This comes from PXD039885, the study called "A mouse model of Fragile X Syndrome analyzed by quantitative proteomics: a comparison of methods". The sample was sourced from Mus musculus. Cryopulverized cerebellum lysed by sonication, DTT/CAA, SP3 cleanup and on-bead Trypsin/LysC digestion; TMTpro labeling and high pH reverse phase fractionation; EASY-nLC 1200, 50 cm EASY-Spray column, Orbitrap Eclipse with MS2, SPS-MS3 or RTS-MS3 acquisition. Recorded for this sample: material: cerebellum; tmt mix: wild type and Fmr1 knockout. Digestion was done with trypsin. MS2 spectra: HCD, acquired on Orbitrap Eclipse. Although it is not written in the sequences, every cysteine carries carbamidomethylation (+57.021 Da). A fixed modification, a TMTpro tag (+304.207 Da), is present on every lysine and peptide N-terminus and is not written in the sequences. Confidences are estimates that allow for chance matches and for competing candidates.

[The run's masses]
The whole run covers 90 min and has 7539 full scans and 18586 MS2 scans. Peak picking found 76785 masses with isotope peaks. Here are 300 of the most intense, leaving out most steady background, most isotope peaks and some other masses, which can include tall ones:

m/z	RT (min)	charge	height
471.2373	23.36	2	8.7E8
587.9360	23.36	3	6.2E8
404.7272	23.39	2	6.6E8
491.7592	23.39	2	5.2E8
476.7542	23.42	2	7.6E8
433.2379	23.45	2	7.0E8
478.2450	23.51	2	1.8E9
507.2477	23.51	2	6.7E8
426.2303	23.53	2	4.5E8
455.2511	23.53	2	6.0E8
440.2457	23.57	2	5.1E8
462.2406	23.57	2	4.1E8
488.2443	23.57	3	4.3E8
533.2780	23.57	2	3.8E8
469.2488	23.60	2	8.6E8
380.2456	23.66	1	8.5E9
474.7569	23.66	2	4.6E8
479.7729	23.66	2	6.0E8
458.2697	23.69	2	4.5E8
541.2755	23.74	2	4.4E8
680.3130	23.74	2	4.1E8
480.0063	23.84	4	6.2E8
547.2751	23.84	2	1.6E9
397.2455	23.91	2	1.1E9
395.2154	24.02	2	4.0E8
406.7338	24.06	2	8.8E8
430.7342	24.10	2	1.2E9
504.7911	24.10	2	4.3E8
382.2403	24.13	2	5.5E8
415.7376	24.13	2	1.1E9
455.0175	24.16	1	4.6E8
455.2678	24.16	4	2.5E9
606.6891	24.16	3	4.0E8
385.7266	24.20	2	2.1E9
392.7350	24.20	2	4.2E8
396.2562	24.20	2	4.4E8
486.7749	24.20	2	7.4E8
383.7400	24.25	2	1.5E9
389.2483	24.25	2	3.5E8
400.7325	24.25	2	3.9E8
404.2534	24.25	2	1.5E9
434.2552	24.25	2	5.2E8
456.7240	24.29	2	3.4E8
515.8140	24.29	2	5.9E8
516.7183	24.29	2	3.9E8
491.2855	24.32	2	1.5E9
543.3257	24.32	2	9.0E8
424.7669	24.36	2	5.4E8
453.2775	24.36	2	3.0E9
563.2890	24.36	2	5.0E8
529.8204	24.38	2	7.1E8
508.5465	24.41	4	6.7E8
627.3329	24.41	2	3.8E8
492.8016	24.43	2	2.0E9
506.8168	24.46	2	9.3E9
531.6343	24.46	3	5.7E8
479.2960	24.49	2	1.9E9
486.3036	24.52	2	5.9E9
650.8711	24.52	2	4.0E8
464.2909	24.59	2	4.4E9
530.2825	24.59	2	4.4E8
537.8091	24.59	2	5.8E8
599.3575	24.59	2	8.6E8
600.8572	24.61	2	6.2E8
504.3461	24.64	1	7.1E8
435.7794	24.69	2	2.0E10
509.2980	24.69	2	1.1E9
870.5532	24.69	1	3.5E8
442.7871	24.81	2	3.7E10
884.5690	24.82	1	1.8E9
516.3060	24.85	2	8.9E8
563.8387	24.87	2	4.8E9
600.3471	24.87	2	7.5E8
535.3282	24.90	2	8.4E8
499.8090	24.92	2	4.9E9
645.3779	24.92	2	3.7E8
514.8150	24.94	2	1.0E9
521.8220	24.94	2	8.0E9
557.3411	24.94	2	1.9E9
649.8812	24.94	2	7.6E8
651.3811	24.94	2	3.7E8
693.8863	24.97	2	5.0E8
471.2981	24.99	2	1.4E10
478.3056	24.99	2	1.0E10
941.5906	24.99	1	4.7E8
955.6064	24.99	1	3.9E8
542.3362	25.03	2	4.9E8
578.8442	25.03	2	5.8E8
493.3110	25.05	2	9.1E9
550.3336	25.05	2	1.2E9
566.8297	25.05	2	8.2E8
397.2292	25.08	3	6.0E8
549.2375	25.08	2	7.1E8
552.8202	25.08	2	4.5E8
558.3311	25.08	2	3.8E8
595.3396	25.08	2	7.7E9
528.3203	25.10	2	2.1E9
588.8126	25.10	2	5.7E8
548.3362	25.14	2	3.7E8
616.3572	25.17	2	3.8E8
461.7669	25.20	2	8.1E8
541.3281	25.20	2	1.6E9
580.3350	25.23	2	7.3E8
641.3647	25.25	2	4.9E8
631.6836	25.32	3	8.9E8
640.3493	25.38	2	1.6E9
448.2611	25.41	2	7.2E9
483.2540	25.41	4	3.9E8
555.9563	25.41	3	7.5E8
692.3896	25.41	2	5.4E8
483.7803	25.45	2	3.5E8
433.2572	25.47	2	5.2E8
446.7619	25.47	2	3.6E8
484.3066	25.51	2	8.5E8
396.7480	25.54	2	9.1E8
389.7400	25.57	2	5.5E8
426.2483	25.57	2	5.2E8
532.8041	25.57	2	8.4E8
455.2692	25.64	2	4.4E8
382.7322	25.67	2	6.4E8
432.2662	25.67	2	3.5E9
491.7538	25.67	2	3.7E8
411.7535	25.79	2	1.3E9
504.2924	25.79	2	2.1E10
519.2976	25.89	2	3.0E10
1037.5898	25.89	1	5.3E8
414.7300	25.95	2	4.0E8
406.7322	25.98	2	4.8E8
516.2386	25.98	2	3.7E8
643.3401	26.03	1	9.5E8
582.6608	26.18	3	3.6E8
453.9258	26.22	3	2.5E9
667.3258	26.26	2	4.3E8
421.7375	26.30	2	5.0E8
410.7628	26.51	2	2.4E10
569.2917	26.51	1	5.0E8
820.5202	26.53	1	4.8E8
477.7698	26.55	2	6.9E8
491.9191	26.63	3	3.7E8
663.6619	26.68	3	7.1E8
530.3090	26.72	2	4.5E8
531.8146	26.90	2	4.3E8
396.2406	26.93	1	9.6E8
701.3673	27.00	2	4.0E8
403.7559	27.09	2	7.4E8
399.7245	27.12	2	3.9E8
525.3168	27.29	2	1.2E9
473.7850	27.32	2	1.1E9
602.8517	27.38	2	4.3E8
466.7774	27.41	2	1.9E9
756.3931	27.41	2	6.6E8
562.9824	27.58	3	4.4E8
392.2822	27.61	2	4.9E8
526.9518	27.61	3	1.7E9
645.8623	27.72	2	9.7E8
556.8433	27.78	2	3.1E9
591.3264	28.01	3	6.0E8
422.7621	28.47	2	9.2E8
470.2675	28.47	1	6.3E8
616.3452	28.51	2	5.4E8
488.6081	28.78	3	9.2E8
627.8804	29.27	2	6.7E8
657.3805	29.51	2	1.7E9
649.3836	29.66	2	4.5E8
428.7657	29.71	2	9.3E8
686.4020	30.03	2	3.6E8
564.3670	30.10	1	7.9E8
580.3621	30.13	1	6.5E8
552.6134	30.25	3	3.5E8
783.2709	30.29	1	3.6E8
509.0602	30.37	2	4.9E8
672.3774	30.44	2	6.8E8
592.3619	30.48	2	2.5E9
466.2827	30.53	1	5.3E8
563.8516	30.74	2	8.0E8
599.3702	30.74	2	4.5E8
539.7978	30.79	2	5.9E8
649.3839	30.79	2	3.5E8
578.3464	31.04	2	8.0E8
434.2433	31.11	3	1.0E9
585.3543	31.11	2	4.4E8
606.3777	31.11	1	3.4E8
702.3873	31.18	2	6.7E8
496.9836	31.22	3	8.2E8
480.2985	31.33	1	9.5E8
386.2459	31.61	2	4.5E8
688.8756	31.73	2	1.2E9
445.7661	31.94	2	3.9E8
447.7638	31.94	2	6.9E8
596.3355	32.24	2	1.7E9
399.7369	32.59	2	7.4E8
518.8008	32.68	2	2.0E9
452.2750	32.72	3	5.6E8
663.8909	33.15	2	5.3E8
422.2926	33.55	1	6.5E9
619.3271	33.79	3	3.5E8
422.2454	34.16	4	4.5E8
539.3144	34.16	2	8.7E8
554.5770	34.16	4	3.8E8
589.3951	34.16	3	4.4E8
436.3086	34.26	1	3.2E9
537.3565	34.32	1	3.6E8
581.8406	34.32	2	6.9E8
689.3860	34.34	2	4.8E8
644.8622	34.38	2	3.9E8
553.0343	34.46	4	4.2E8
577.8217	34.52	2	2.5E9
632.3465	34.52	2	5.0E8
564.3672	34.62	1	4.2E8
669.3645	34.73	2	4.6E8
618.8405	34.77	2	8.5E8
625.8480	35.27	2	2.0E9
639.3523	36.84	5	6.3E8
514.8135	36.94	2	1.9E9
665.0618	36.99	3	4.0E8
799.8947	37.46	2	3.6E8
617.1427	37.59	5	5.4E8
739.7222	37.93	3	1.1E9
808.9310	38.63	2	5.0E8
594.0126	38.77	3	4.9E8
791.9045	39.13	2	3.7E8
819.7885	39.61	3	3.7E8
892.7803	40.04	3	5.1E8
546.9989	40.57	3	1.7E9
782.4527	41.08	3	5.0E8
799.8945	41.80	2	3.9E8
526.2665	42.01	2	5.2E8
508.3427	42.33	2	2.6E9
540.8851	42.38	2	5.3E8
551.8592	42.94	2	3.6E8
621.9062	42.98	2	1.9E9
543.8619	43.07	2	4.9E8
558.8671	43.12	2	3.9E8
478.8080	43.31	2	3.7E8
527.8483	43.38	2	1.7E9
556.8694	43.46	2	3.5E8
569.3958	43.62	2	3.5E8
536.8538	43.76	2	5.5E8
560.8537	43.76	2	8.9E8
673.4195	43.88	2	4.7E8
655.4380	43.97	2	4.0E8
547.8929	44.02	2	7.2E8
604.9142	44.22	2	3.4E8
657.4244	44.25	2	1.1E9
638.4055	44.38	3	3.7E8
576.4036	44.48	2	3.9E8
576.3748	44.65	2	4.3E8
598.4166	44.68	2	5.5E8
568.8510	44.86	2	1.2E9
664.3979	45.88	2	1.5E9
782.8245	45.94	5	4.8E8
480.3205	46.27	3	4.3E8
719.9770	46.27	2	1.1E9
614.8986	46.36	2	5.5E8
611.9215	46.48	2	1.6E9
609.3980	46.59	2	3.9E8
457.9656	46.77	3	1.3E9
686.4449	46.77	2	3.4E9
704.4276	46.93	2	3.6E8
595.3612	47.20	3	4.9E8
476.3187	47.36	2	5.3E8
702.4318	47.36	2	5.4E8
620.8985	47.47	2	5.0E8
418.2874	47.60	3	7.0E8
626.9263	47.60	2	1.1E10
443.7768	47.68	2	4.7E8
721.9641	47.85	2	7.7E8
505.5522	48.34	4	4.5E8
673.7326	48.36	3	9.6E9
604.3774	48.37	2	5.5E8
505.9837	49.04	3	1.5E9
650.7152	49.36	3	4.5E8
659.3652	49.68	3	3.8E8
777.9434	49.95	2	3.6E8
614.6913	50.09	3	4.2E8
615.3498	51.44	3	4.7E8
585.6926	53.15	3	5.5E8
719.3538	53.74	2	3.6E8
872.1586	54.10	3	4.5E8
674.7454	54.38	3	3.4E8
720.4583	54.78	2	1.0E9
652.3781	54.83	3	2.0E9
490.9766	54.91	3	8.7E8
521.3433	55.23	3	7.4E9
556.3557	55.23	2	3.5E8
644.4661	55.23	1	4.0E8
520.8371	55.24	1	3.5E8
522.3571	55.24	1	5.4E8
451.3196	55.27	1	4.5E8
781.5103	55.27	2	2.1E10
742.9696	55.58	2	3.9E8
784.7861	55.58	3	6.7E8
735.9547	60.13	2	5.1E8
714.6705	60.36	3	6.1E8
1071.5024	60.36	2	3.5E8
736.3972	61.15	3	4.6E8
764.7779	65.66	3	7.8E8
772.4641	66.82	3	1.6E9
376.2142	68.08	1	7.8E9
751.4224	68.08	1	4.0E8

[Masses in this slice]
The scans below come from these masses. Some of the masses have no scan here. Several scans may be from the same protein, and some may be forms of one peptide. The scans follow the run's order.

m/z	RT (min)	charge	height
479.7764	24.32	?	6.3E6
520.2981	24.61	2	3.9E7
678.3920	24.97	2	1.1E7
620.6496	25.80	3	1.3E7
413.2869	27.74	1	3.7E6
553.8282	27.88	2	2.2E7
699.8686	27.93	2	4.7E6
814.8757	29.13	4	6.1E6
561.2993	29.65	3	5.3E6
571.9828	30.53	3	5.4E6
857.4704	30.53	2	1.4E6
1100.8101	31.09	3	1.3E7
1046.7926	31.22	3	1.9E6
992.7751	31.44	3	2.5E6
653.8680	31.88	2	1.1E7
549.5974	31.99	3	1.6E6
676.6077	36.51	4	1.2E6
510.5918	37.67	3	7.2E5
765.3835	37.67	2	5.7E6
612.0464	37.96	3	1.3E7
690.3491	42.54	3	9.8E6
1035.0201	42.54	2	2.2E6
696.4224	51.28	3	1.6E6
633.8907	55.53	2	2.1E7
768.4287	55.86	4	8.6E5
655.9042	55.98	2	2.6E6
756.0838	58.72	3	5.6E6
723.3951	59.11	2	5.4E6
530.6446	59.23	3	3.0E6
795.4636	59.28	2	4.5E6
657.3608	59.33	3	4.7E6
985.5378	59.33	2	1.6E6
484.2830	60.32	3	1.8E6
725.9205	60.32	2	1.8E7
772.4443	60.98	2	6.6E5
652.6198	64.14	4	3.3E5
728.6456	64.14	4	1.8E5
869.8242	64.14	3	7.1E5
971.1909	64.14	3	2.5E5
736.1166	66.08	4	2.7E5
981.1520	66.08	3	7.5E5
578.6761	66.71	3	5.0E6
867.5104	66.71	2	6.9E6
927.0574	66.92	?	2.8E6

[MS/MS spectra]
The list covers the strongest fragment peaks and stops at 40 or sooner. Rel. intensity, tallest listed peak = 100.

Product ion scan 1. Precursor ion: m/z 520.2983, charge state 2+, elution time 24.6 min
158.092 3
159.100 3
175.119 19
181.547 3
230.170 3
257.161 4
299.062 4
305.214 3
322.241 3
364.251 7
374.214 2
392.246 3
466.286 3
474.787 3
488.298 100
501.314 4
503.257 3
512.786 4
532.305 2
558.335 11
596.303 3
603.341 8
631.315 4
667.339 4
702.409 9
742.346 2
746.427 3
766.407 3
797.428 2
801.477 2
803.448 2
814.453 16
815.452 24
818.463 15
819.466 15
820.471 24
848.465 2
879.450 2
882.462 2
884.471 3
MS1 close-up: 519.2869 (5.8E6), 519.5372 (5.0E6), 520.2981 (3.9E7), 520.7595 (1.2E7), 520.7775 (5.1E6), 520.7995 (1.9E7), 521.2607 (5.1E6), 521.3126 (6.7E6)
Likeliest peptide: SM(+15.99)GAVVR (prob. 99%)
Protein: NAD(P) transhydrogenase, mitochondrial (Nnt, Q61941)
Identified fragments: 158.092 (y1-NH3), 175.119 (y1), 257.161 (y2-NH3), 305.214 (whole tag), 364.251 (a1), 392.246 (b1), 488.298 (precursor-CH4SO++), 501.314 (y5), 532.305 (b3-CH4SO), 596.303 (b3), 603.341 (b4-CH4SO), 667.339 (b4), 702.409 (b5-CH4SO), 766.407 (b5), 801.477 (b6-CH4SO)

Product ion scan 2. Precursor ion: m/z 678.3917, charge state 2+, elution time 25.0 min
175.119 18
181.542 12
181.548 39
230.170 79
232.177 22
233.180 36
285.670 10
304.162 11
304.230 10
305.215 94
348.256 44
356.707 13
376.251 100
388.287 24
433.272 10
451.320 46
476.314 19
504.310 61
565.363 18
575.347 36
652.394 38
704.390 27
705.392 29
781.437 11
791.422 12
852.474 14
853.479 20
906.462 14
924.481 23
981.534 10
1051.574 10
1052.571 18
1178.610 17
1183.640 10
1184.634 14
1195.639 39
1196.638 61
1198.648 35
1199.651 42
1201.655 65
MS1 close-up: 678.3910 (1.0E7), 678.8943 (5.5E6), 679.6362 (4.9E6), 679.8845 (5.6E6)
Likeliest peptide: AQAESNK (prob. 99%)
Protein: Microtubule-actin cross-linking factor 1, isoforms 1/2/3/4 (Macf1, Q9QXZ0)
Identified fragments: 305.215 (whole tag), 348.256 (a1), 376.251 (b1), 451.320 (y1), 476.314 (a2), 504.310 (b2), 565.363 (y2), 575.347 (b3), 652.394 (y3), 704.390 (b4), 781.437 (y4), 791.422 (b5), 852.474 (y5)

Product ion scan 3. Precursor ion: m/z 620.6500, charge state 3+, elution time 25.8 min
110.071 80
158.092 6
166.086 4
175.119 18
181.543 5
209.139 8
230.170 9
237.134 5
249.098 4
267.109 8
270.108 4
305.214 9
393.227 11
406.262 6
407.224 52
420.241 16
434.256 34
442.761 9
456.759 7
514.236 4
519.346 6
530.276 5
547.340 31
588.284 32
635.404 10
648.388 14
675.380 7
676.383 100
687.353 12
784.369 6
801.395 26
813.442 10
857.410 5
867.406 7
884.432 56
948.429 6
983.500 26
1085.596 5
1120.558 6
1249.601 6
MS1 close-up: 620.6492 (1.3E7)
Likeliest peptide: EIEHVM(+15.99)NVGNQNR (prob. 99%)
Protein: Kinesin-like protein KIF3B (Kif3b, Q61771)
Identified fragments: 110.071 (imm. H), 158.092 (y1-NH3), 175.119 (y1), 209.139 (internal HV-CO), 237.134 (internal HV), 249.098 (internal EH-H2O), 267.109 (internal EH), 305.214 (whole tag), 406.262 (a1), 407.224 (b4++), 434.256 (b1), 456.759 (b5++), 514.236 (y4-NH3), 519.346 (a2), 530.276 (b6++), 547.340 (b2), 588.284 (y5), 648.388 (a3), 676.383 (b3), 687.353 (y6), 784.369 (y7-NH3), 801.395 (y7), 813.442 (b4), 884.432 (y8-CH4SO), 948.429 (y8), 983.500 (y9-CH4SO), 1120.558 (y10-CH4SO), 1249.601 (y11-CH4SO)

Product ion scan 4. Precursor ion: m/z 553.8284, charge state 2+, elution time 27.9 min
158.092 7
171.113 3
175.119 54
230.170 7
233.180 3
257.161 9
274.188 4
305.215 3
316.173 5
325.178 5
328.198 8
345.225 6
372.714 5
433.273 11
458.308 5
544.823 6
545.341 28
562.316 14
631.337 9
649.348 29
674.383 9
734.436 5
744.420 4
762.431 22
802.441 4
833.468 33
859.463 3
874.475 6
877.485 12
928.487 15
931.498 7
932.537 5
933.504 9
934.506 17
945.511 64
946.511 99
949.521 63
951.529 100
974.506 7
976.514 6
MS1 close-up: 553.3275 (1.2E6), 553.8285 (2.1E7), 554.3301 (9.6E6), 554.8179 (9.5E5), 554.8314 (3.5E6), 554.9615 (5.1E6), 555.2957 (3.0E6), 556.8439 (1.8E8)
Likeliest peptide: QESIAVR (prob. 99%)
Protein: Tether containing UBX domain for GLUT4 (Aspscr1, Q8VBT9)
Identified fragments: 158.092 (y1-NH3), 175.119 (y1), 257.161 (y2-NH3), 274.188 (y2), 305.215 (whole tag), 328.198 (y3-NH3), 345.225 (y3), 433.273 (b1), 458.308 (y4), 544.823 (precursor-H2O++), 545.341 (y5), 562.316 (b2), 631.337 (b3-H2O), 649.348 (b3), 674.383 (y6), 734.436 (a4), 744.420 (b4-H2O), 762.431 (b4), 833.468 (b5), 932.537 (b6)

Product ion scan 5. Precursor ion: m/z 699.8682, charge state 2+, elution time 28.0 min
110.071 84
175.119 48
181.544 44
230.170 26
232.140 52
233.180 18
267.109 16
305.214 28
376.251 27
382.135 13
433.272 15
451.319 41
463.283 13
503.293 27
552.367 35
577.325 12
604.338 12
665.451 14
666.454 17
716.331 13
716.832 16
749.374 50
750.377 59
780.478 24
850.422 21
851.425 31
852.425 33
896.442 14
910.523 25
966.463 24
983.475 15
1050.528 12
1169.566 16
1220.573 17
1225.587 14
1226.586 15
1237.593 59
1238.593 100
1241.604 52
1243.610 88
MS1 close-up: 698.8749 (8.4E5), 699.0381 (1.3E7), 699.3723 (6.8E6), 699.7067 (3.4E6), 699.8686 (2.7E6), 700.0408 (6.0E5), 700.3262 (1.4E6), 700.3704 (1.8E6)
Likeliest peptide: QNGYESLQR (prob. 99%)
Protein: Cytokine receptor-like factor 3 (Crlf3, Q9Z2L7)
Identified fragments: 175.119 (y1), 305.214 (whole tag), 433.272 (b1), 503.293 (y4), 604.338 (b3), 750.377 (b4-NH3), 852.425 (y7), 896.442 (b5), 966.463 (y8), 983.475 (b6)
Apparently also in the isolation window: ASNGDTPTHEDLTK (3+), giving 451.319 (y1), 463.283 (b2), 552.367 (y2), 577.325 (b3), 665.451 (y3), 749.374 (b5), 780.478 (y4), 850.422 (b6)

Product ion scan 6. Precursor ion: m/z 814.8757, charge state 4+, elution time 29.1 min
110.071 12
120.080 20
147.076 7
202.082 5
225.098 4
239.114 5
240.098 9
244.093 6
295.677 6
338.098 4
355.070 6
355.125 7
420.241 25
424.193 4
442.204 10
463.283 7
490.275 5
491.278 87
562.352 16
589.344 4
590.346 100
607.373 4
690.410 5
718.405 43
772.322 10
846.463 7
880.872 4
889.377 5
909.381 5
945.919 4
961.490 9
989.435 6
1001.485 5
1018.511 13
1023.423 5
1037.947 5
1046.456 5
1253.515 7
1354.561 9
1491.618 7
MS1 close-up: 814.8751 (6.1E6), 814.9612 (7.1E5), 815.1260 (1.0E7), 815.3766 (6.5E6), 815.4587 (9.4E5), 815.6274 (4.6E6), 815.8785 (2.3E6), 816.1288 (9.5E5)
Likeliest peptide: DAVQQDGFNSLNTAHTTENHGTGN(+0.98)HSAQ (prob. 95%)
Protein: Serine/threonine-protein phosphatase 2B catalytic subunit beta isoform (Ppp3cb, P48453)
Identified fragments: 110.071 (imm. H), 120.080 (imm. F), 147.076 (y1), 202.082 (internal NS), 225.098 (internal HS), 239.114 (internal HT), 244.093 (internal QD), 420.241 (b1), 424.193 (y4-H2O), 442.204 (y4), 463.283 (a2), 491.278 (b2), 562.352 (a3), 590.346 (b3), 690.410 (a4), 718.405 (b4), 772.322 (y8), 846.463 (b5), 880.872 (y17-NH3++), 889.377 (y17++), 909.381 (y9), 945.919 (y18++), 961.490 (b6), 989.435 (y19++), 1001.485 (b7-NH3), 1018.511 (b7), 1023.423 (y10), 1037.947 (y20-NH3++), 1046.456 (y20++), 1253.515 (y12), 1354.561 (y13), 1491.618 (y14)

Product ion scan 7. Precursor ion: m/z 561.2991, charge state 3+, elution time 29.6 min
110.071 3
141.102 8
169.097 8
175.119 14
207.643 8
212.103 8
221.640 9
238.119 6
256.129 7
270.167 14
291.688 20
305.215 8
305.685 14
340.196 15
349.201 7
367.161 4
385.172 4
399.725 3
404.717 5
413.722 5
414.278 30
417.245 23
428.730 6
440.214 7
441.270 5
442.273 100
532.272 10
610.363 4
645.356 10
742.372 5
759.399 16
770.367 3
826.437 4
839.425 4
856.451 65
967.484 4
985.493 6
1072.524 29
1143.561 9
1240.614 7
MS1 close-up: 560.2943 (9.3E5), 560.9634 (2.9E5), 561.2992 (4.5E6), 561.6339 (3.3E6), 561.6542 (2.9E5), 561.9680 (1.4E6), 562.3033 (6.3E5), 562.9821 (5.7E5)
Likeliest peptide: HPASEPNLDLER (prob. 99%)
Protein: Microtubule-actin cross-linking factor 1, isoforms 1/2/3/4 (Macf1, Q9QXZ0)
Identified fragments: 110.071 (imm. H), 141.102 (internal PA-CO), 169.097 (internal PA), 175.119 (y1), 212.103 (internal PN), 221.640 (b1++), 238.119 (internal PAS-H2O), 256.129 (internal PAS), 270.167 (b2++), 305.215 (whole tag), 305.685 (b3++), 340.196 (b4-H2O++), 349.201 (b4++), 385.172 (internal PASE), 404.717 (b5-H2O++), 413.722 (b5++), 414.278 (a1), 417.245 (y3), 428.730 (y7++), 440.214 (internal PNLD), 442.273 (b1), 532.272 (y4), 610.363 (b3), 645.356 (y5), 742.372 (y6-NH3), 759.399 (y6), 826.437 (b5), 839.425 (y7-NH3), 856.451 (y7), 967.484 (y8-H2O), 985.493 (y8), 1072.524 (y9), 1143.561 (y10), 1240.614 (y11)

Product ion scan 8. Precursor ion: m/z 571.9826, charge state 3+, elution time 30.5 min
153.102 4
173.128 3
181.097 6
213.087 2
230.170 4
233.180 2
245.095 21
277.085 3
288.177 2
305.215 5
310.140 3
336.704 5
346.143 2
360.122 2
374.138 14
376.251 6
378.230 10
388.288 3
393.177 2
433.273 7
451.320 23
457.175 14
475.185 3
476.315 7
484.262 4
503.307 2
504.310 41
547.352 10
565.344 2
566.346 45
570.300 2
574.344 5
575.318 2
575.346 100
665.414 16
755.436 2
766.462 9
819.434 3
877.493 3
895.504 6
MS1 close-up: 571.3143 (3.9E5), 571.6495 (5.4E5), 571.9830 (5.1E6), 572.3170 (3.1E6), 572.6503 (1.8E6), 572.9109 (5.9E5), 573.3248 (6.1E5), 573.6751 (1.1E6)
Likeliest peptide: AGAAPM(+15.99)ETVDK (prob. 99%)
Protein: Selenoprotein H (Selenoh, Q3UQA7)
Identified fragments: 245.095 (internal PM(+15.99)), 277.085 (internal M(+15.99)E), 305.215 (whole tag), 374.138 (internal PM(+15.99)E), 376.251 (b1), 433.273 (b2), 451.320 (y1), 475.185 (internal PM(+15.99)ET), 476.315 (a3), 504.310 (b3), 547.352 (a4), 566.346 (y2), 570.300 (y7++), 575.346 (b4), 665.414 (y3), 755.436 (b6-CH4SO), 766.462 (y4), 819.434 (b6), 877.493 (y5-H2O), 895.504 (y5)

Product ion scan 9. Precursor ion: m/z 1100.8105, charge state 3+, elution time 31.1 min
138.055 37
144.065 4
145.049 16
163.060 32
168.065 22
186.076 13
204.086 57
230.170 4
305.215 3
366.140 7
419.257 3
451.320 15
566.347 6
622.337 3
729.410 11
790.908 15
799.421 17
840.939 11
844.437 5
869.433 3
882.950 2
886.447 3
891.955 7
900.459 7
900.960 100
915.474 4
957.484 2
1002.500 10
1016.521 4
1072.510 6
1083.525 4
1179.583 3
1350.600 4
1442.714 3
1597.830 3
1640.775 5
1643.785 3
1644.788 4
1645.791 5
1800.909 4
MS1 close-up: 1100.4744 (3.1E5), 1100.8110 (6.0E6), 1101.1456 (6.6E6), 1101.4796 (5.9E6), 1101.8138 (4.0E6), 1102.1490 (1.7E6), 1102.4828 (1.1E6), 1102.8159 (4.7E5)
Likeliest peptide: N(+1702.58)YTADYDK (prob. 90%)
Protein: Erlin-1 (Erlin1, Q91X78) (or a close relative)
Identified fragments: 138.055 (ox HexNAc fragment), 144.065 (ox HexNAc fragment), 168.065 (ox HexNAc-2H2O), 186.076 (ox HexNAc-H2O), 204.086 (ox HexNAc), 305.215 (whole tag), 366.140 (ox HexHexNAc), 419.257 (b1), 451.320 (y1), 566.347 (y2), 729.410 (y3), 799.421 (Y0++), 844.437 (y4), 869.433 (b5), 900.960 (Y1++), 915.474 (y5), 1002.500 (Y2++), 1016.521 (y6), 1083.525 (Y3++), 1179.583 (y7), 1597.830 (Y0), 1800.909 (Y1)

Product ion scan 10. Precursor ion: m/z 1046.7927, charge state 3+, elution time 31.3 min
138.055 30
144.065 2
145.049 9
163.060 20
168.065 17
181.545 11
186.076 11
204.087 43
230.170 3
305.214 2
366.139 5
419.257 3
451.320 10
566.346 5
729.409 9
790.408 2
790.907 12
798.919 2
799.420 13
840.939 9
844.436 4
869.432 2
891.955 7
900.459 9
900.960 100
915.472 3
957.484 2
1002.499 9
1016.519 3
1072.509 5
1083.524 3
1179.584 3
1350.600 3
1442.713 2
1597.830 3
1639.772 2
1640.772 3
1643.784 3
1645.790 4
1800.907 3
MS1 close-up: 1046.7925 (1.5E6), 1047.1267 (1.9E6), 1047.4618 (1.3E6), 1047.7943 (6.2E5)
Likeliest peptide: N(+1540.53)YTADYDK (prob. 90%)
Protein: Erlin-1 (Erlin1, Q91X78) (or a close relative)
Identified fragments: 138.055 (ox HexNAc fragment), 144.065 (ox HexNAc fragment), 168.065 (ox HexNAc-2H2O), 186.076 (ox HexNAc-H2O), 204.087 (ox HexNAc), 305.214 (whole tag), 366.139 (ox HexHexNAc), 419.257 (b1), 451.320 (y1), 566.346 (y2), 729.409 (y3), 799.420 (Y0++), 844.436 (y4), 869.432 (b5), 900.960 (Y1++), 915.472 (y5), 1002.499 (Y2++), 1016.519 (y6), 1083.524 (Y3++), 1179.584 (y7), 1597.830 (Y0), 1800.907 (Y1)

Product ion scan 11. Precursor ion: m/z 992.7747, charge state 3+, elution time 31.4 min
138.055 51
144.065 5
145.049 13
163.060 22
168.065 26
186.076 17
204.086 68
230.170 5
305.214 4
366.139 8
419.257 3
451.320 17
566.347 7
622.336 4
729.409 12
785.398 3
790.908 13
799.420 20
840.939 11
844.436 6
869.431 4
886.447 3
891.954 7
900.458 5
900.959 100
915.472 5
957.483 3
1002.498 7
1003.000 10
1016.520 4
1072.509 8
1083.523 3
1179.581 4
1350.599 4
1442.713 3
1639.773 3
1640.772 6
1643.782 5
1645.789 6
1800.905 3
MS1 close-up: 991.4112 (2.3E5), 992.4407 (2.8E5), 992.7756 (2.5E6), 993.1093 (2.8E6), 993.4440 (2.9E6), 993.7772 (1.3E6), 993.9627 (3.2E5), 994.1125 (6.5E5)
Likeliest peptide: N(+1378.48)YTADYDK (prob. 90%)
Protein: Erlin-1 (Erlin1, Q91X78) (or a close relative)
Identified fragments: 138.055 (ox HexNAc fragment), 144.065 (ox HexNAc fragment), 168.065 (ox HexNAc-2H2O), 186.076 (ox HexNAc-H2O), 204.086 (ox HexNAc), 305.214 (whole tag), 366.139 (ox HexHexNAc), 419.257 (b1), 451.320 (y1), 566.347 (y2), 729.409 (y3), 799.420 (Y0++), 844.436 (y4), 869.431 (b5), 900.959 (Y1++), 915.472 (y5), 1002.498 (Y2++), 1003.000 (Y2++ M+1), 1016.520 (y6), 1083.523 (Y3++), 1179.581 (y7), 1800.905 (Y1)

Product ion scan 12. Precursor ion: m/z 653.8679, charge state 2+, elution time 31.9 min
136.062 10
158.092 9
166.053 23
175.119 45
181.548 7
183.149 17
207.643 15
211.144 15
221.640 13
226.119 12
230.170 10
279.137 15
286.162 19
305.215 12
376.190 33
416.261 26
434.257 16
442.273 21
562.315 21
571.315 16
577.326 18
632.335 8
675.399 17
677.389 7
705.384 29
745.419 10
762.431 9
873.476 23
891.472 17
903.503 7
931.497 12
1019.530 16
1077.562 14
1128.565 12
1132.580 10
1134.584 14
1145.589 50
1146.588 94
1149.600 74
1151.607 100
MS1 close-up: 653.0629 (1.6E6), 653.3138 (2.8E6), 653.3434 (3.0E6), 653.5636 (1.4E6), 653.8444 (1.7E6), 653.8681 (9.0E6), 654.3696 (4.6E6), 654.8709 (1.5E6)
Likeliest peptide: EQISEQLR (prob. 99%)
Protein: Microtubule-actin cross-linking factor 1, isoforms 1/2/3/4 (Macf1, Q9QXZ0)
Identified fragments: 158.092 (y1-NH3), 175.119 (y1), 305.215 (whole tag), 416.261 (y3), 434.257 (b1), 562.315 (b2), 632.335 (y5), 675.399 (b3), 745.419 (y6), 762.431 (b4), 873.476 (y7), 891.472 (b5), 1019.530 (b6)

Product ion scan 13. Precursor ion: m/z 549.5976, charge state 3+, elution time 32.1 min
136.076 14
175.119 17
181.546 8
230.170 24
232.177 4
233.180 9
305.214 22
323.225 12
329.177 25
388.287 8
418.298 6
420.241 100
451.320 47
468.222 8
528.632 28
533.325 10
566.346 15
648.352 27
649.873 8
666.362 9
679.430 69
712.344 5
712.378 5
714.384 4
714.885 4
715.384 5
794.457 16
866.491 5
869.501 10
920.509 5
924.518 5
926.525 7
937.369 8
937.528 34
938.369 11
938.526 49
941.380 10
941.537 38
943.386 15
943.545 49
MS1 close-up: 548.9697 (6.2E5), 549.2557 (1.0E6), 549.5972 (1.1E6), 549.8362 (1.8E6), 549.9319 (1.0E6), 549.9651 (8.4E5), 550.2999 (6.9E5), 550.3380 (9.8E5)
Likeliest peptide: YEDYDYRYR (prob. 90%)
Protein: Transformer-2 protein homolog alpha (Tra2a, E9QP00)
Identified fragments: 136.076 (imm. Y), 175.119 (y1), 305.214 (whole tag), 329.177 (y4++), 468.222 (y6++), 712.344 (b3)

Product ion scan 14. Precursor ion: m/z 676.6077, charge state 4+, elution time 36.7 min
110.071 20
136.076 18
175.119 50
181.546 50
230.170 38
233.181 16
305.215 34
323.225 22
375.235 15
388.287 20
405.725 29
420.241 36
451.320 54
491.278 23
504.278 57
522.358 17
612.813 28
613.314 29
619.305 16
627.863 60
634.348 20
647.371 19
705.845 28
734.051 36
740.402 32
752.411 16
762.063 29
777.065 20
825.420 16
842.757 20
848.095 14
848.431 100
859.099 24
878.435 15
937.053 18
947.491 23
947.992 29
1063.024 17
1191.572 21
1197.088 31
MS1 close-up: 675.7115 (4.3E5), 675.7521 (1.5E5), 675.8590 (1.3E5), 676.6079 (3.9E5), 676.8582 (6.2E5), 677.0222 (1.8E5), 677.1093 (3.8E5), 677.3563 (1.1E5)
Likeliest peptide: DAYRPTTDADKIEDEVTR (prob. 99%)
Protein: Microtubule-actin cross-linking factor 1, isoforms 1/2/3/4 (Macf1, Q9QXZ0)
Identified fragments: 136.076 (imm. Y), 175.119 (y1), 305.215 (whole tag), 375.235 (y3), 405.725 (b4++), 420.241 (b1), 491.278 (b2), 504.278 (y4), 612.813 (b8++), 613.314 (b8++ M+1), 619.305 (y5), 647.371 (y8++), 705.845 (b10++), 734.051 (b14+++), 740.402 (y10++), 762.063 (y17+++), 777.065 (b15+++), 947.491 (y14++), 947.992 (y14++ M+1)

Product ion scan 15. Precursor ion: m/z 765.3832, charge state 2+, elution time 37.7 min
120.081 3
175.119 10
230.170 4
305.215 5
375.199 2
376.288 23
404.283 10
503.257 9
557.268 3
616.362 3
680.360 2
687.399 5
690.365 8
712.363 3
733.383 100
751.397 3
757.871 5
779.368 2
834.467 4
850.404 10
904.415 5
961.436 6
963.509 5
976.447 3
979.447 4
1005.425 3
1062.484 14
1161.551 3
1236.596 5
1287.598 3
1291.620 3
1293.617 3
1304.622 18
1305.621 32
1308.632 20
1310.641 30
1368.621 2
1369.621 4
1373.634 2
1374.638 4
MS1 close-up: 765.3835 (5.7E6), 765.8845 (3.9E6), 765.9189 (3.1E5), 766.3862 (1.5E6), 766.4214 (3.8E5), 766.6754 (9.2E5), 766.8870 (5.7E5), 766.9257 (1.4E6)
Likeliest peptide: VM(+15.99)EAFEQAER (prob. 99%)
Protein: 2-oxoisovalerate dehydrogenase subunit alpha, mitochondrial (Bckdha, P50136)
Identified fragments: 120.081 (imm. F), 175.119 (y1), 305.215 (whole tag), 375.199 (y3), 376.288 (a1), 404.283 (b1), 503.257 (y4), 616.362 (b3-CH4SO), 680.360 (b3), 687.399 (b4-CH4SO), 733.383 (b4-H2O), 751.397 (b4), 779.368 (y6), 834.467 (b5-CH4SO), 850.404 (y7), 961.436 (y8-H2O), 963.509 (b6-CH4SO), 979.447 (y8), 1062.484 (y9-CH4SO)

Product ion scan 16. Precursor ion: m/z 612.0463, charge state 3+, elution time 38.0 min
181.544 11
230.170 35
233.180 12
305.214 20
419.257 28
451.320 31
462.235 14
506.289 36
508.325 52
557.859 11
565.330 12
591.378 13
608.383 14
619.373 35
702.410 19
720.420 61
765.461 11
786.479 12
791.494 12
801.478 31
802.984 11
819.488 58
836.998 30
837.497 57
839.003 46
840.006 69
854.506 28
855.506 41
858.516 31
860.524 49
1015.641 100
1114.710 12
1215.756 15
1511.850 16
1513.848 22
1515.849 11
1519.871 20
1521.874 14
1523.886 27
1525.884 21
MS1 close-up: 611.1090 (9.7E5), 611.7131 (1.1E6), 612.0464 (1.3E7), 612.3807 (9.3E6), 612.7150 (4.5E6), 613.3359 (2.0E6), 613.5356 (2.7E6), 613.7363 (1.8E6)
Likeliest peptide: unidentified

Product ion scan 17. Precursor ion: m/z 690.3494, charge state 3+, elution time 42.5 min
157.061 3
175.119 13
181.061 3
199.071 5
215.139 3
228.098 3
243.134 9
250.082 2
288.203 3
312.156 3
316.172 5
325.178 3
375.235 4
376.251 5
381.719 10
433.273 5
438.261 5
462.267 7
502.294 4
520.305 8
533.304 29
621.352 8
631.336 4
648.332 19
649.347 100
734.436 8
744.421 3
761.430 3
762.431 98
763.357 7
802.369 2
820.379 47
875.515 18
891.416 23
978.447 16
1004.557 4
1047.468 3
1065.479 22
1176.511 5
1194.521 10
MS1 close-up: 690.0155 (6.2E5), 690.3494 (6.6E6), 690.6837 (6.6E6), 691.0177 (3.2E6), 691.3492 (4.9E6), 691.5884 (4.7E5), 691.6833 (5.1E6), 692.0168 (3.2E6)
Likeliest peptide: AGSELLESSAGDDASSLR (prob. 99%)
Protein: Microtubule-actin cross-linking factor 1, isoforms 1/2/3/4 (Macf1, Q9QXZ0)
Identified fragments: 175.119 (y1), 215.139 (internal EL-CO), 243.134 (internal EL), 288.203 (y2), 375.235 (y3), 376.251 (b1), 433.273 (b2), 462.267 (y4), 502.294 (b3-H2O), 520.305 (b3), 533.304 (y5), 621.352 (a4), 631.336 (b4-H2O), 648.332 (y6), 649.347 (b4), 734.436 (a5), 744.421 (b5-H2O), 762.431 (b5), 763.357 (y7), 802.369 (y8-H2O), 820.379 (y8), 875.515 (b6), 891.416 (y9), 978.447 (y10), 1004.557 (b7), 1047.468 (y11-H2O), 1065.479 (y11), 1176.511 (y12-H2O), 1194.521 (y12)

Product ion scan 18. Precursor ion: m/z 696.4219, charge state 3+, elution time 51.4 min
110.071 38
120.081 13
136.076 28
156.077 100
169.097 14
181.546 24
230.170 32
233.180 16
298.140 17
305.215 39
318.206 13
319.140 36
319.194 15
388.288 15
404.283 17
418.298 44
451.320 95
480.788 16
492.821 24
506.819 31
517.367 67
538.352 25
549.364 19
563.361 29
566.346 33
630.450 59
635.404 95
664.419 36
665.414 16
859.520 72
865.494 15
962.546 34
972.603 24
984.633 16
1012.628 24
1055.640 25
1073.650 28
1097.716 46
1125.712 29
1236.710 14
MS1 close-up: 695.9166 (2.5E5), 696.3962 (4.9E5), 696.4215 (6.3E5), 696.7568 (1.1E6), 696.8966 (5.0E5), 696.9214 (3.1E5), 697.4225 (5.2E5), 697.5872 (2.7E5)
Likeliest peptide: LRMPPLIPAEVDK (prob. 99%)
Protein: Microtubule-actin cross-linking factor 1, isoforms 1/2/3/4 (Macf1, Q9QXZ0)
Identified fragments: 298.140 (internal PAE), 305.215 (whole tag), 418.298 (b1), 451.320 (y1), 506.819 (b6++), 563.361 (b7++), 566.346 (y2), 665.414 (y3), 865.494 (y5), 962.546 (y6), 984.633 (a6), 1012.628 (b6), 1097.716 (a7), 1125.712 (b7)

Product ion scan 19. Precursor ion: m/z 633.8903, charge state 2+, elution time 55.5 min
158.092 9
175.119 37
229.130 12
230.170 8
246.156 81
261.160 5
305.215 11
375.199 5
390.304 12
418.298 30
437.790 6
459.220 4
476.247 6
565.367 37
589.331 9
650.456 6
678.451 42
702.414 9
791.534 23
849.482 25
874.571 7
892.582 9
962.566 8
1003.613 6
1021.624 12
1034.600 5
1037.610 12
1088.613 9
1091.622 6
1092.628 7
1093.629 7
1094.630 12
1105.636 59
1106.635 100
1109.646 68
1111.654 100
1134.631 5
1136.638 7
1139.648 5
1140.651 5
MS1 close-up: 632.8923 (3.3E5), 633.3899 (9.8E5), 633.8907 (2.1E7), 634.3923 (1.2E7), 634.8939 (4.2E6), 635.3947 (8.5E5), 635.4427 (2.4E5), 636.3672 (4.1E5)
Likeliest peptide: LFILTEAR (prob. 99%)
Protein: Isoleucine--tRNA ligase, cytoplasmic (Iars1, Q8BU30)
Identified fragments: 158.092 (y1-NH3), 175.119 (y1), 229.130 (y2-NH3), 246.156 (y2), 261.160 (internal FI), 305.215 (whole tag), 375.199 (y3), 390.304 (a1), 418.298 (b1), 459.220 (y4-NH3), 476.247 (y4), 565.367 (b2), 589.331 (y5), 650.456 (a3), 678.451 (b3), 702.414 (y6), 791.534 (b4), 849.482 (y7), 874.571 (b5-H2O), 892.582 (b5), 1003.613 (b6-H2O), 1021.624 (b6)

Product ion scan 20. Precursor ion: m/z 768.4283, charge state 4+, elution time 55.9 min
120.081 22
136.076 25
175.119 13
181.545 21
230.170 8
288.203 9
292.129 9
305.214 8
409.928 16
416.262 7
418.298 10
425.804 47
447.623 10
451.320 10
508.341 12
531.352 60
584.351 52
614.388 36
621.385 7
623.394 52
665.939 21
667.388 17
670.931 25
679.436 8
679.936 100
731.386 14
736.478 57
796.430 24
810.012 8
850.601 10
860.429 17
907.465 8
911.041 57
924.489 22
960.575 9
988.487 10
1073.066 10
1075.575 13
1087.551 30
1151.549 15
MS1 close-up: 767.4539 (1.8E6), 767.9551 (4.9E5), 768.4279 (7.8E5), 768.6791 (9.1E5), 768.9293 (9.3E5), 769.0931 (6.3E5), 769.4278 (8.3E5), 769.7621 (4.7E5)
Likeliest peptide: LKPNPSLLFSDVYQEM(+15.99)PAQLR (prob. 99%)
Protein: 2-oxoisovalerate dehydrogenase subunit alpha, mitochondrial (Bckdha, P50136)
Identified fragments: 120.081 (imm. F), 136.076 (imm. Y), 175.119 (y1), 288.203 (y2), 292.129 (internal YQ), 305.214 (whole tag), 416.262 (y3), 418.298 (b1), 425.804 (b2++), 531.352 (b4++), 584.351 (y5), 614.388 (b6-H2O++), 623.394 (b6++), 667.388 (y6-CH4SO), 670.931 (b7-H2O++), 679.936 (b7++), 731.386 (y6), 736.478 (b8++), 796.430 (y7-CH4SO), 810.012 (b9++), 850.601 (b2), 860.429 (y7), 911.041 (b11++), 924.489 (y8-CH4SO), 960.575 (b12++), 988.487 (y8), 1087.551 (y9-CH4SO), 1151.549 (y9)

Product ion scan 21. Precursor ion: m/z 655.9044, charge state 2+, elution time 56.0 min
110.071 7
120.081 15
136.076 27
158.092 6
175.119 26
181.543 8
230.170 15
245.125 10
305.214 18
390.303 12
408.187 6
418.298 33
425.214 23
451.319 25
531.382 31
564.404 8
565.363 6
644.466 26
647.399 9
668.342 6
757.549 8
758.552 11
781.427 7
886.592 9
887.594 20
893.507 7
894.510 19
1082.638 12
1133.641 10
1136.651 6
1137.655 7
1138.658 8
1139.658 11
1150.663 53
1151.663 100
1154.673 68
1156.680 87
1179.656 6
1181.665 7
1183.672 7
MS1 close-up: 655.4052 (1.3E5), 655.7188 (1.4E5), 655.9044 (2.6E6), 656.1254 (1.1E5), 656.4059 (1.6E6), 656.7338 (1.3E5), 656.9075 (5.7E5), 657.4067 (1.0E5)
Likeliest peptide: LLILEYSR (prob. 99%)
Protein: Nardilysin (Nrdc, Q8BHG1)
Identified fragments: 136.076 (imm. Y), 158.092 (y1-NH3), 175.119 (y1), 245.125 (y2-NH3), 305.214 (whole tag), 390.303 (a1), 408.187 (y3-NH3), 418.298 (b1), 425.214 (y3), 531.382 (b2), 644.466 (b3), 757.549 (b4), 886.592 (b5), 893.507 (y7)

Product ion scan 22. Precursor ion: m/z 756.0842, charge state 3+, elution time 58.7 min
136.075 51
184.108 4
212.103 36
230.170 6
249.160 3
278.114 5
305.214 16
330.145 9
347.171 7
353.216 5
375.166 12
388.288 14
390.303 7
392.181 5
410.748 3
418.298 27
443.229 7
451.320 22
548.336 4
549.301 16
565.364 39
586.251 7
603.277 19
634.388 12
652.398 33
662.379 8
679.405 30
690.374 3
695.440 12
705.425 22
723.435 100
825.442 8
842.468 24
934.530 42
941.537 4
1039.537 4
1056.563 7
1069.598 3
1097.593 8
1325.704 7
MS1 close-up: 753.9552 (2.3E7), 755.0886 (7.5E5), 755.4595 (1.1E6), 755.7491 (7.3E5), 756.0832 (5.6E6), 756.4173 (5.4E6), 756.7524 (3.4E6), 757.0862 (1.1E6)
Likeliest peptide: IFSAPNYLDVYNNK (prob. 99%)
Protein: Serine/threonine-protein phosphatase 2B catalytic subunit beta isoform (Ppp3cb, P48453) (or a close relative)
Identified fragments: 136.075 (imm. Y), 184.108 (internal PN-CO), 212.103 (internal PN), 278.114 (internal NY), 305.214 (whole tag), 375.166 (internal PNY), 390.303 (a1), 392.181 (internal YLD), 418.298 (b1), 451.320 (y1), 548.336 (y2-NH3), 565.364 (b2), 603.277 (internal PNYLD), 634.388 (b3-H2O), 652.398 (b3), 662.379 (y3-NH3), 679.405 (y3), 695.440 (a4), 705.425 (b4-H2O), 723.435 (b4), 825.442 (y4-NH3), 842.468 (y4), 934.530 (b6), 941.537 (y5), 1039.537 (y6-NH3), 1056.563 (y6), 1069.598 (a7), 1097.593 (b7), 1325.704 (b9)

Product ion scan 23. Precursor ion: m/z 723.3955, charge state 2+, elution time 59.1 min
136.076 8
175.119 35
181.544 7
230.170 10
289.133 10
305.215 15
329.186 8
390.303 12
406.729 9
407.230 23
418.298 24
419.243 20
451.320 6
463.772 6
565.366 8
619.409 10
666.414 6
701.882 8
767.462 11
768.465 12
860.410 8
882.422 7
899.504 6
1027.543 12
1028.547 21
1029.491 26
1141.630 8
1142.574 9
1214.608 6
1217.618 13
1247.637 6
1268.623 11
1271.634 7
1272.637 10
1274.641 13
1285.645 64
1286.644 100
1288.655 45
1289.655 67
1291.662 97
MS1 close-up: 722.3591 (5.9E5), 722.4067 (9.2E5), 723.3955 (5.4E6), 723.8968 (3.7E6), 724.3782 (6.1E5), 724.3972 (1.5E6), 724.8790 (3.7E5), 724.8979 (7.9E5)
Likeliest peptide: LFTTMELMR (prob. 99%)
Protein: 26S proteasome non-ATPase regulatory subunit 12 (Psmd12, Q9D8W5)
Identified fragments: 175.119 (y1), 289.133 (y2-NH3), 305.215 (whole tag), 390.303 (a1), 418.298 (b1), 419.243 (y3), 565.366 (b2), 666.414 (b3), 767.462 (b4), 1027.543 (b6)

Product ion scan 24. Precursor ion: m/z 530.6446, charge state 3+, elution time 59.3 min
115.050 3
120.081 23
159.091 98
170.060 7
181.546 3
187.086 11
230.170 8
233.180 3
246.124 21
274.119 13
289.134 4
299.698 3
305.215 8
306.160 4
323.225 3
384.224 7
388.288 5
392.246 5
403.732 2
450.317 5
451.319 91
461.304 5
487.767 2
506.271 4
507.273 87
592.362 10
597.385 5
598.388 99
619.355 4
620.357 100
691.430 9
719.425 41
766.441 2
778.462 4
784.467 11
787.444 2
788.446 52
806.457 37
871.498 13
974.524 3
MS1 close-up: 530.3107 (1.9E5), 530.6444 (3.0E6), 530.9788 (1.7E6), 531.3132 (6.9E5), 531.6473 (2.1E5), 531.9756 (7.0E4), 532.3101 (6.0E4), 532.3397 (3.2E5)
Likeliest peptide: SDLVSWFK (prob. 99%)
Protein: Nardilysin (Nrdc, Q8BHG1)
Identified fragments: 120.081 (imm. F), 159.091 (imm. W), 246.124 (internal SW-CO), 274.119 (internal SW), 299.698 (y2++), 305.215 (whole tag), 384.224 (y3-NH3++), 392.246 (b1), 451.319 (y1), 507.273 (b2), 592.362 (a3), 598.388 (y2), 620.357 (b3), 691.430 (a4), 719.425 (b4), 778.462 (a5), 784.467 (y3), 788.446 (b5-H2O), 806.457 (b5), 871.498 (y4), 974.524 (b6-H2O)

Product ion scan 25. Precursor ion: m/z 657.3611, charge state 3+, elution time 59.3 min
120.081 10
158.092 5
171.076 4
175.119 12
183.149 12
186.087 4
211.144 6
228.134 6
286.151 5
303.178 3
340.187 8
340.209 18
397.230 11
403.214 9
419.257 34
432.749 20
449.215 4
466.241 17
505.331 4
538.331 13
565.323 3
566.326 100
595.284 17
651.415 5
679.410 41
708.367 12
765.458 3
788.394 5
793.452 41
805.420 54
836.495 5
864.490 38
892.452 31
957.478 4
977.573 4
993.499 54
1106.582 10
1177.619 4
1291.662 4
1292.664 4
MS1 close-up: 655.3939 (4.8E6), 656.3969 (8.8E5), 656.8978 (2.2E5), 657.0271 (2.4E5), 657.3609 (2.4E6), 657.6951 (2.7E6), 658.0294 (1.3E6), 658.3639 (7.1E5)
Likeliest peptide: NFLNALTSPIEYQR (prob. 99%)
Protein: Triple functional domain protein (Trio, Q0KL02)
Identified fragments: 120.081 (imm. F), 158.092 (y1-NH3), 175.119 (y1), 183.149 (internal PI-CO), 186.087 (internal NA), 211.144 (internal PI), 228.134 (internal LN), 286.151 (y2-NH3), 303.178 (y2), 340.187 (internal PIE), 403.214 (y6++), 419.257 (b1), 449.215 (y3-NH3), 466.241 (y3), 538.331 (a2), 566.326 (b2), 595.284 (y4), 651.415 (a3), 679.410 (b3), 708.367 (y5), 765.458 (a4), 788.394 (y6-NH3), 793.452 (b4), 805.420 (y6), 836.495 (a5), 864.490 (b5), 892.452 (y7), 977.573 (b6), 993.499 (y8), 1106.582 (y9), 1177.619 (y10), 1291.662 (y11), 1292.664 (y11 M+1)

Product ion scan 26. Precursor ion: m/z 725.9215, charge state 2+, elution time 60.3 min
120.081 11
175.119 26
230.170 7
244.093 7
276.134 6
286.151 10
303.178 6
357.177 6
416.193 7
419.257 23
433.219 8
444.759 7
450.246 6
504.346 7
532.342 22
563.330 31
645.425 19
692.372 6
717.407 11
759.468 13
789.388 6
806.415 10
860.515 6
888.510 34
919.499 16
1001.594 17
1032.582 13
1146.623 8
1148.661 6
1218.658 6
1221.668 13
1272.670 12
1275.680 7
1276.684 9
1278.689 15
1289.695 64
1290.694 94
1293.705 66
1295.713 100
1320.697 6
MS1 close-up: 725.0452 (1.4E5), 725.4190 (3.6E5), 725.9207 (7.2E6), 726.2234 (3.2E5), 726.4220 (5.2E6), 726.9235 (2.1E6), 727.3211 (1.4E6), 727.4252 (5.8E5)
Likeliest peptide: NILNELFQR (prob. 99%)
Protein: Triple functional domain protein (Trio, Q0KL02)
Identified fragments: 120.081 (imm. F), 175.119 (y1), 244.093 (internal NE), 276.134 (internal FQ), 286.151 (y2-NH3), 303.178 (y2), 357.177 (internal LNE), 419.257 (b1), 433.219 (y3-NH3), 450.246 (y3), 504.346 (a2), 532.342 (b2), 563.330 (y4), 645.425 (b3), 692.372 (y5), 717.407 (precursor-NH3++), 759.468 (b4), 789.388 (y6-NH3), 806.415 (y6), 860.515 (a5), 888.510 (b5), 919.499 (y7), 1001.594 (b6), 1032.582 (y8), 1148.661 (b7)

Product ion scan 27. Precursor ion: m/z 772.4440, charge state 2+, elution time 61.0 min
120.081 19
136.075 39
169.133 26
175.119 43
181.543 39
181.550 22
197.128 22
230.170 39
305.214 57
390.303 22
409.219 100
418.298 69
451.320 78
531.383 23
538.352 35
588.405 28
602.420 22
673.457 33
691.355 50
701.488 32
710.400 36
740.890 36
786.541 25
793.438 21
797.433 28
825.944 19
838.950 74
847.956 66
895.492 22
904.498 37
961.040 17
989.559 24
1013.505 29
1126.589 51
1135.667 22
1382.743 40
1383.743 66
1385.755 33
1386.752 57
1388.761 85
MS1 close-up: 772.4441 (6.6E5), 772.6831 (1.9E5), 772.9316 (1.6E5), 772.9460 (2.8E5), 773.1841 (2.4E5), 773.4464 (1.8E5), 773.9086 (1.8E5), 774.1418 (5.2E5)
Likeliest peptide: LIAAIYADYAR (prob. 99%)
Protein: WD repeat-containing protein 11 (Wdr11, Q8K1X1)
Identified fragments: 136.075 (imm. Y), 175.119 (y1), 305.214 (whole tag), 390.303 (a1), 409.219 (y3), 418.298 (b1), 531.383 (b2), 602.420 (b3), 673.457 (b4), 786.541 (b5), 1013.505 (y9), 1126.589 (y10), 1135.667 (b8)

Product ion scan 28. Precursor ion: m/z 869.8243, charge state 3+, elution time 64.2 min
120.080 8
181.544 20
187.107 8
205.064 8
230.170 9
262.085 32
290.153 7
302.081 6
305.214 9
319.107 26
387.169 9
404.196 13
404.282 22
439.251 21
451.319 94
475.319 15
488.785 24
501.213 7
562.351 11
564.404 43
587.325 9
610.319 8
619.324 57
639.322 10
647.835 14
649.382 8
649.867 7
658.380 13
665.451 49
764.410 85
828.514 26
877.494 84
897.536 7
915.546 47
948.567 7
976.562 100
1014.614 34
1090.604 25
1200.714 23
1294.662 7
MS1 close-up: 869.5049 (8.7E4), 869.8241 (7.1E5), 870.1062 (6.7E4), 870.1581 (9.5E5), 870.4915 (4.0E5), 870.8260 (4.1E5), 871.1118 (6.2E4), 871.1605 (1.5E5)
Likeliest peptide: VASSDLVNM(+15.99)GISVVSYTLK (prob. 99%)
Protein: Flotillin-1 (Flot1, O08917)
Identified fragments: 187.107 (internal SV), 205.064 (internal M(+15.99)G), 262.085 (internal NM(+15.99)), 305.214 (whole tag), 319.107 (internal NM(+15.99)G), 404.282 (b1), 451.319 (y1), 475.319 (b2), 562.351 (b3), 564.404 (y2), 649.382 (b4), 665.451 (y3), 764.410 (b5), 828.514 (y4), 877.494 (b6), 897.536 (y5-H2O), 915.546 (y5), 948.567 (a7), 976.562 (b7), 1014.614 (y6), 1090.604 (b8), 1200.714 (y8), 1294.662 (b10)

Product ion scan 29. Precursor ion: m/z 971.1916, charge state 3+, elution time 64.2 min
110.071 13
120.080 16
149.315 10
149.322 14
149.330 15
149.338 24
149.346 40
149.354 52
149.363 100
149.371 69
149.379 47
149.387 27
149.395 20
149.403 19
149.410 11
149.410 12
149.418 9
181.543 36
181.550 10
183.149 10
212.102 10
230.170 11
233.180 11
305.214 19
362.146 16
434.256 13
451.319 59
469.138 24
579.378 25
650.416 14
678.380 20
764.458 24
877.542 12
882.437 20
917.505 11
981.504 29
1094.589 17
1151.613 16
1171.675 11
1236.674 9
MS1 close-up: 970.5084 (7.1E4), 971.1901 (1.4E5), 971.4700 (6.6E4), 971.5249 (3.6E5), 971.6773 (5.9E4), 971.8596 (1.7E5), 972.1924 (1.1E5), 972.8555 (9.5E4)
Likeliest peptide: ELMM(+15.99)GVLGPLSIDPNM(+15.99)LNAQK (prob. 95%)
Protein: a variant or close relative of Microtubule-actin cross-linking factor 1, isoforms 1/2/3/4 (Macf1, Q9QXZ0)
Identified fragments: 305.214 (whole tag), 434.256 (b1), 451.319 (y1), 579.378 (y2), 650.416 (y3), 678.380 (b3), 764.458 (y4), 877.542 (y5), 882.437 (b5), 917.505 (b6-CH4SO), 981.504 (b6), 1094.589 (b7), 1151.613 (b8), 1171.675 (y8-CH4SO)

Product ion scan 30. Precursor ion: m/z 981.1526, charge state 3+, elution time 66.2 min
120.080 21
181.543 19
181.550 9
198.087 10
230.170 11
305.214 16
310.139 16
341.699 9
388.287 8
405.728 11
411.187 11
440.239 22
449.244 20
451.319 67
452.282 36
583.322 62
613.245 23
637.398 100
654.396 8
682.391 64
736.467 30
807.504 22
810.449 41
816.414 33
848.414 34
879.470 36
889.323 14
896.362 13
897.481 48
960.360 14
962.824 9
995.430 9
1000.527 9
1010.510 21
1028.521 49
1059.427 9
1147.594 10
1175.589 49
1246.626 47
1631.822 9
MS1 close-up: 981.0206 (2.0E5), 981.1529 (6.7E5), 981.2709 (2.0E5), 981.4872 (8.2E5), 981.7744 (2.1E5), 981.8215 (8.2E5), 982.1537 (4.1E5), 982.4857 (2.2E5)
Likeliest peptide: FMVQSMFAPPDTSDM(+15.99)EAVWK (prob. 99%)
Protein: Vesicle-associated membrane protein-associated protein B (Vapb, Q9QY76)
Identified fragments: 120.080 (imm. F), 305.214 (whole tag), 310.139 (internal PPD), 411.187 (internal PPDT), 451.319 (y1), 452.282 (b1), 583.322 (b2), 613.245 (internal PPDTSD), 637.398 (y2), 654.396 (a3), 682.391 (b3), 736.467 (y3), 807.504 (y4), 810.449 (b4), 816.414 (y12-CH4SO++), 848.414 (y12++), 879.470 (b5-H2O), 897.481 (b5), 1000.527 (a6), 1010.510 (b6-H2O), 1028.521 (b6), 1147.594 (a7), 1175.589 (b7), 1246.626 (b8), 1631.822 (y12-CH4SO)

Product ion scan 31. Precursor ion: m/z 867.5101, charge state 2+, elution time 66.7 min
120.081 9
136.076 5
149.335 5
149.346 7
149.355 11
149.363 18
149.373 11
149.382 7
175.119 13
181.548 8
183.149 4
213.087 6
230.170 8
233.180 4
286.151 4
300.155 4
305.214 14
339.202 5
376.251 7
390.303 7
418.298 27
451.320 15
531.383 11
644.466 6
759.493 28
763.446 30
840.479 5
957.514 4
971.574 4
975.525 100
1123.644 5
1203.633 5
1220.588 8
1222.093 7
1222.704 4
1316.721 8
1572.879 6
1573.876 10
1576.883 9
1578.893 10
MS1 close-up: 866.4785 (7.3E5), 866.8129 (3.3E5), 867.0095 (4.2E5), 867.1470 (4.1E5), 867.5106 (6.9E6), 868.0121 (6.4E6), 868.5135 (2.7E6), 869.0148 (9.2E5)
Likeliest peptide: LLLDPDFSLLQR (prob. 99%)
Protein: WD repeat-containing protein 11 (Wdr11, Q8K1X1)
Identified fragments: 120.081 (imm. F), 175.119 (y1), 213.087 (internal DP), 286.151 (y2-NH3), 305.214 (whole tag), 390.303 (a1), 418.298 (b1), 531.383 (b2), 644.466 (b3), 759.493 (b4), 763.446 (y6), 957.514 (y8-H2O), 971.574 (b6), 975.525 (y8), 1203.633 (y10), 1316.721 (y11)

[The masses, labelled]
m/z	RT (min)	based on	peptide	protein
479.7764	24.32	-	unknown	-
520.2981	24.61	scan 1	SM(+15.99)GAVVR	Nnt
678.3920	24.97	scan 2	AQAESNK	Macf1
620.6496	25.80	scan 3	EIEHVM(+15.99)NVGNQNR	Kif3b
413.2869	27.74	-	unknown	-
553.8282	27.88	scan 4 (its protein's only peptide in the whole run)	QESIAVR	Aspscr1 (rests on one peptide)
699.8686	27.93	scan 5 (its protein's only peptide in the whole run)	QNGYESLQR	Crlf3 (rests on one peptide)
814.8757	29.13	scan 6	DAVQQDGFNSLNTAHTTENHGTGN(+0.98)HSAQ	Ppp3cb
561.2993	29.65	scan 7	HPASEPNLDLER	Macf1
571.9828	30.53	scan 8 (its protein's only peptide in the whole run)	AGAAPM(+15.99)ETVDK	Selenoh (rests on one peptide)
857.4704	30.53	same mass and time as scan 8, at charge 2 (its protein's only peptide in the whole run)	AGAAPM(+15.99)ETVDK	Selenoh (rests on one peptide)
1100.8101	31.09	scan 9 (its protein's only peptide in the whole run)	N(+1702.58)YTADYDK	Erlin1 (or a close relative) (rests on one peptide)
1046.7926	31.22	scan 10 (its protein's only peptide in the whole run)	N(+1540.53)YTADYDK	Erlin1 (or a close relative) (rests on one peptide)
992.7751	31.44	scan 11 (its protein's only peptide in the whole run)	N(+1378.48)YTADYDK	Erlin1 (or a close relative) (rests on one peptide)
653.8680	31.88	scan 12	EQISEQLR	Macf1
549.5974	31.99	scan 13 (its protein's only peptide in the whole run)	YEDYDYRYR	Tra2a (rests on one peptide)
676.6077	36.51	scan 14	DAYRPTTDADKIEDEVTR	Macf1
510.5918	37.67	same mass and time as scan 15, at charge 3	VM(+15.99)EAFEQAER	Bckdha
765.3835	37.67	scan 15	VM(+15.99)EAFEQAER	Bckdha
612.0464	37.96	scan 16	unknown	-
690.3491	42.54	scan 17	AGSELLESSAGDDASSLR	Macf1
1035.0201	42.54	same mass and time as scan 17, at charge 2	AGSELLESSAGDDASSLR	Macf1
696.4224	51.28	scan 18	LRMPPLIPAEVDK	Macf1
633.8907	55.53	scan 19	LFILTEAR	Iars1
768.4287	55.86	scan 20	LKPNPSLLFSDVYQEM(+15.99)PAQLR	Bckdha
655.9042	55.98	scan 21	LLILEYSR	Nrdc
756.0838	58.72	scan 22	IFSAPNYLDVYNNK	Ppp3cb (or a close relative)
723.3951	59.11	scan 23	LFTTMELMR	Psmd12
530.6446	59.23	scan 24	SDLVSWFK	Nrdc
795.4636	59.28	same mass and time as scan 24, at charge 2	SDLVSWFK	Nrdc
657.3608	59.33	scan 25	NFLNALTSPIEYQR	Trio
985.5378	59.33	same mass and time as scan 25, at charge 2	NFLNALTSPIEYQR	Trio
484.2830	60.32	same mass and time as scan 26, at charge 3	NILNELFQR	Trio
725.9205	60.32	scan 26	NILNELFQR	Trio
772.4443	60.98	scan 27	LIAAIYADYAR	Wdr11
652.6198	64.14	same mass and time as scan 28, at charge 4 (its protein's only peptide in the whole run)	VASSDLVNM(+15.99)GISVVSYTLK	Flot1 (rests on one peptide)
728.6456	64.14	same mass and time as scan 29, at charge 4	ELMM(+15.99)GVLGPLSIDPNM(+15.99)LNAQK	a variant or close relative of Macf1
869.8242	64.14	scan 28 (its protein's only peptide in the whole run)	VASSDLVNM(+15.99)GISVVSYTLK	Flot1 (rests on one peptide)
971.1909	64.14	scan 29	ELMM(+15.99)GVLGPLSIDPNM(+15.99)LNAQK	a variant or close relative of Macf1
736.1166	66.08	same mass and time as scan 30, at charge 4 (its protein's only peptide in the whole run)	FMVQSMFAPPDTSDM(+15.99)EAVWK	Vapb (rests on one peptide)
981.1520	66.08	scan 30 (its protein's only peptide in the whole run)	FMVQSMFAPPDTSDM(+15.99)EAVWK	Vapb (rests on one peptide)
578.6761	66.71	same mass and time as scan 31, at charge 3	LLLDPDFSLLQR	Wdr11
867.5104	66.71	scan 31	LLLDPDFSLLQR	Wdr11
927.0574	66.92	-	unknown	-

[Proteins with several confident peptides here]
- Scans 2, 7, 12, 14, 17, 18 and 29: 7 peptides of Microtubule-actin cross-linking factor 1, isoforms 1/2/3/4 (Macf1, Q9QXZ0) or of its close relatives.
- Scans 6 and 22: 2 peptides of Serine/threonine-protein phosphatase 2B catalytic subunit beta isoform (Ppp3cb, P48453). These scans cover residues 314-327 and 498-525 of its 525 residues. 1 of the peptides could also come from a close relative.
- Scans 15 and 20: 2 peptides of 2-oxoisovalerate dehydrogenase subunit alpha, mitochondrial (Bckdha, P50136). These scans cover residues 387-396 and 398-418 of its 442 residues.
- Scans 21 and 24: 2 peptides of Nardilysin (Nrdc, Q8BHG1). These scans cover residues 829-836 and 1077-1084 of its 1161 residues.
- Scans 25 and 26: 2 peptides of Triple functional domain protein (Trio, Q0KL02). These scans cover residues 1111-1119 and 2275-2288 of its 3102 residues.
- Scans 27 and 31: 2 peptides of WD repeat-containing protein 11 (Wdr11, Q8K1X1). These scans cover residues 900-911 and 1174-1184 of its 1223 residues.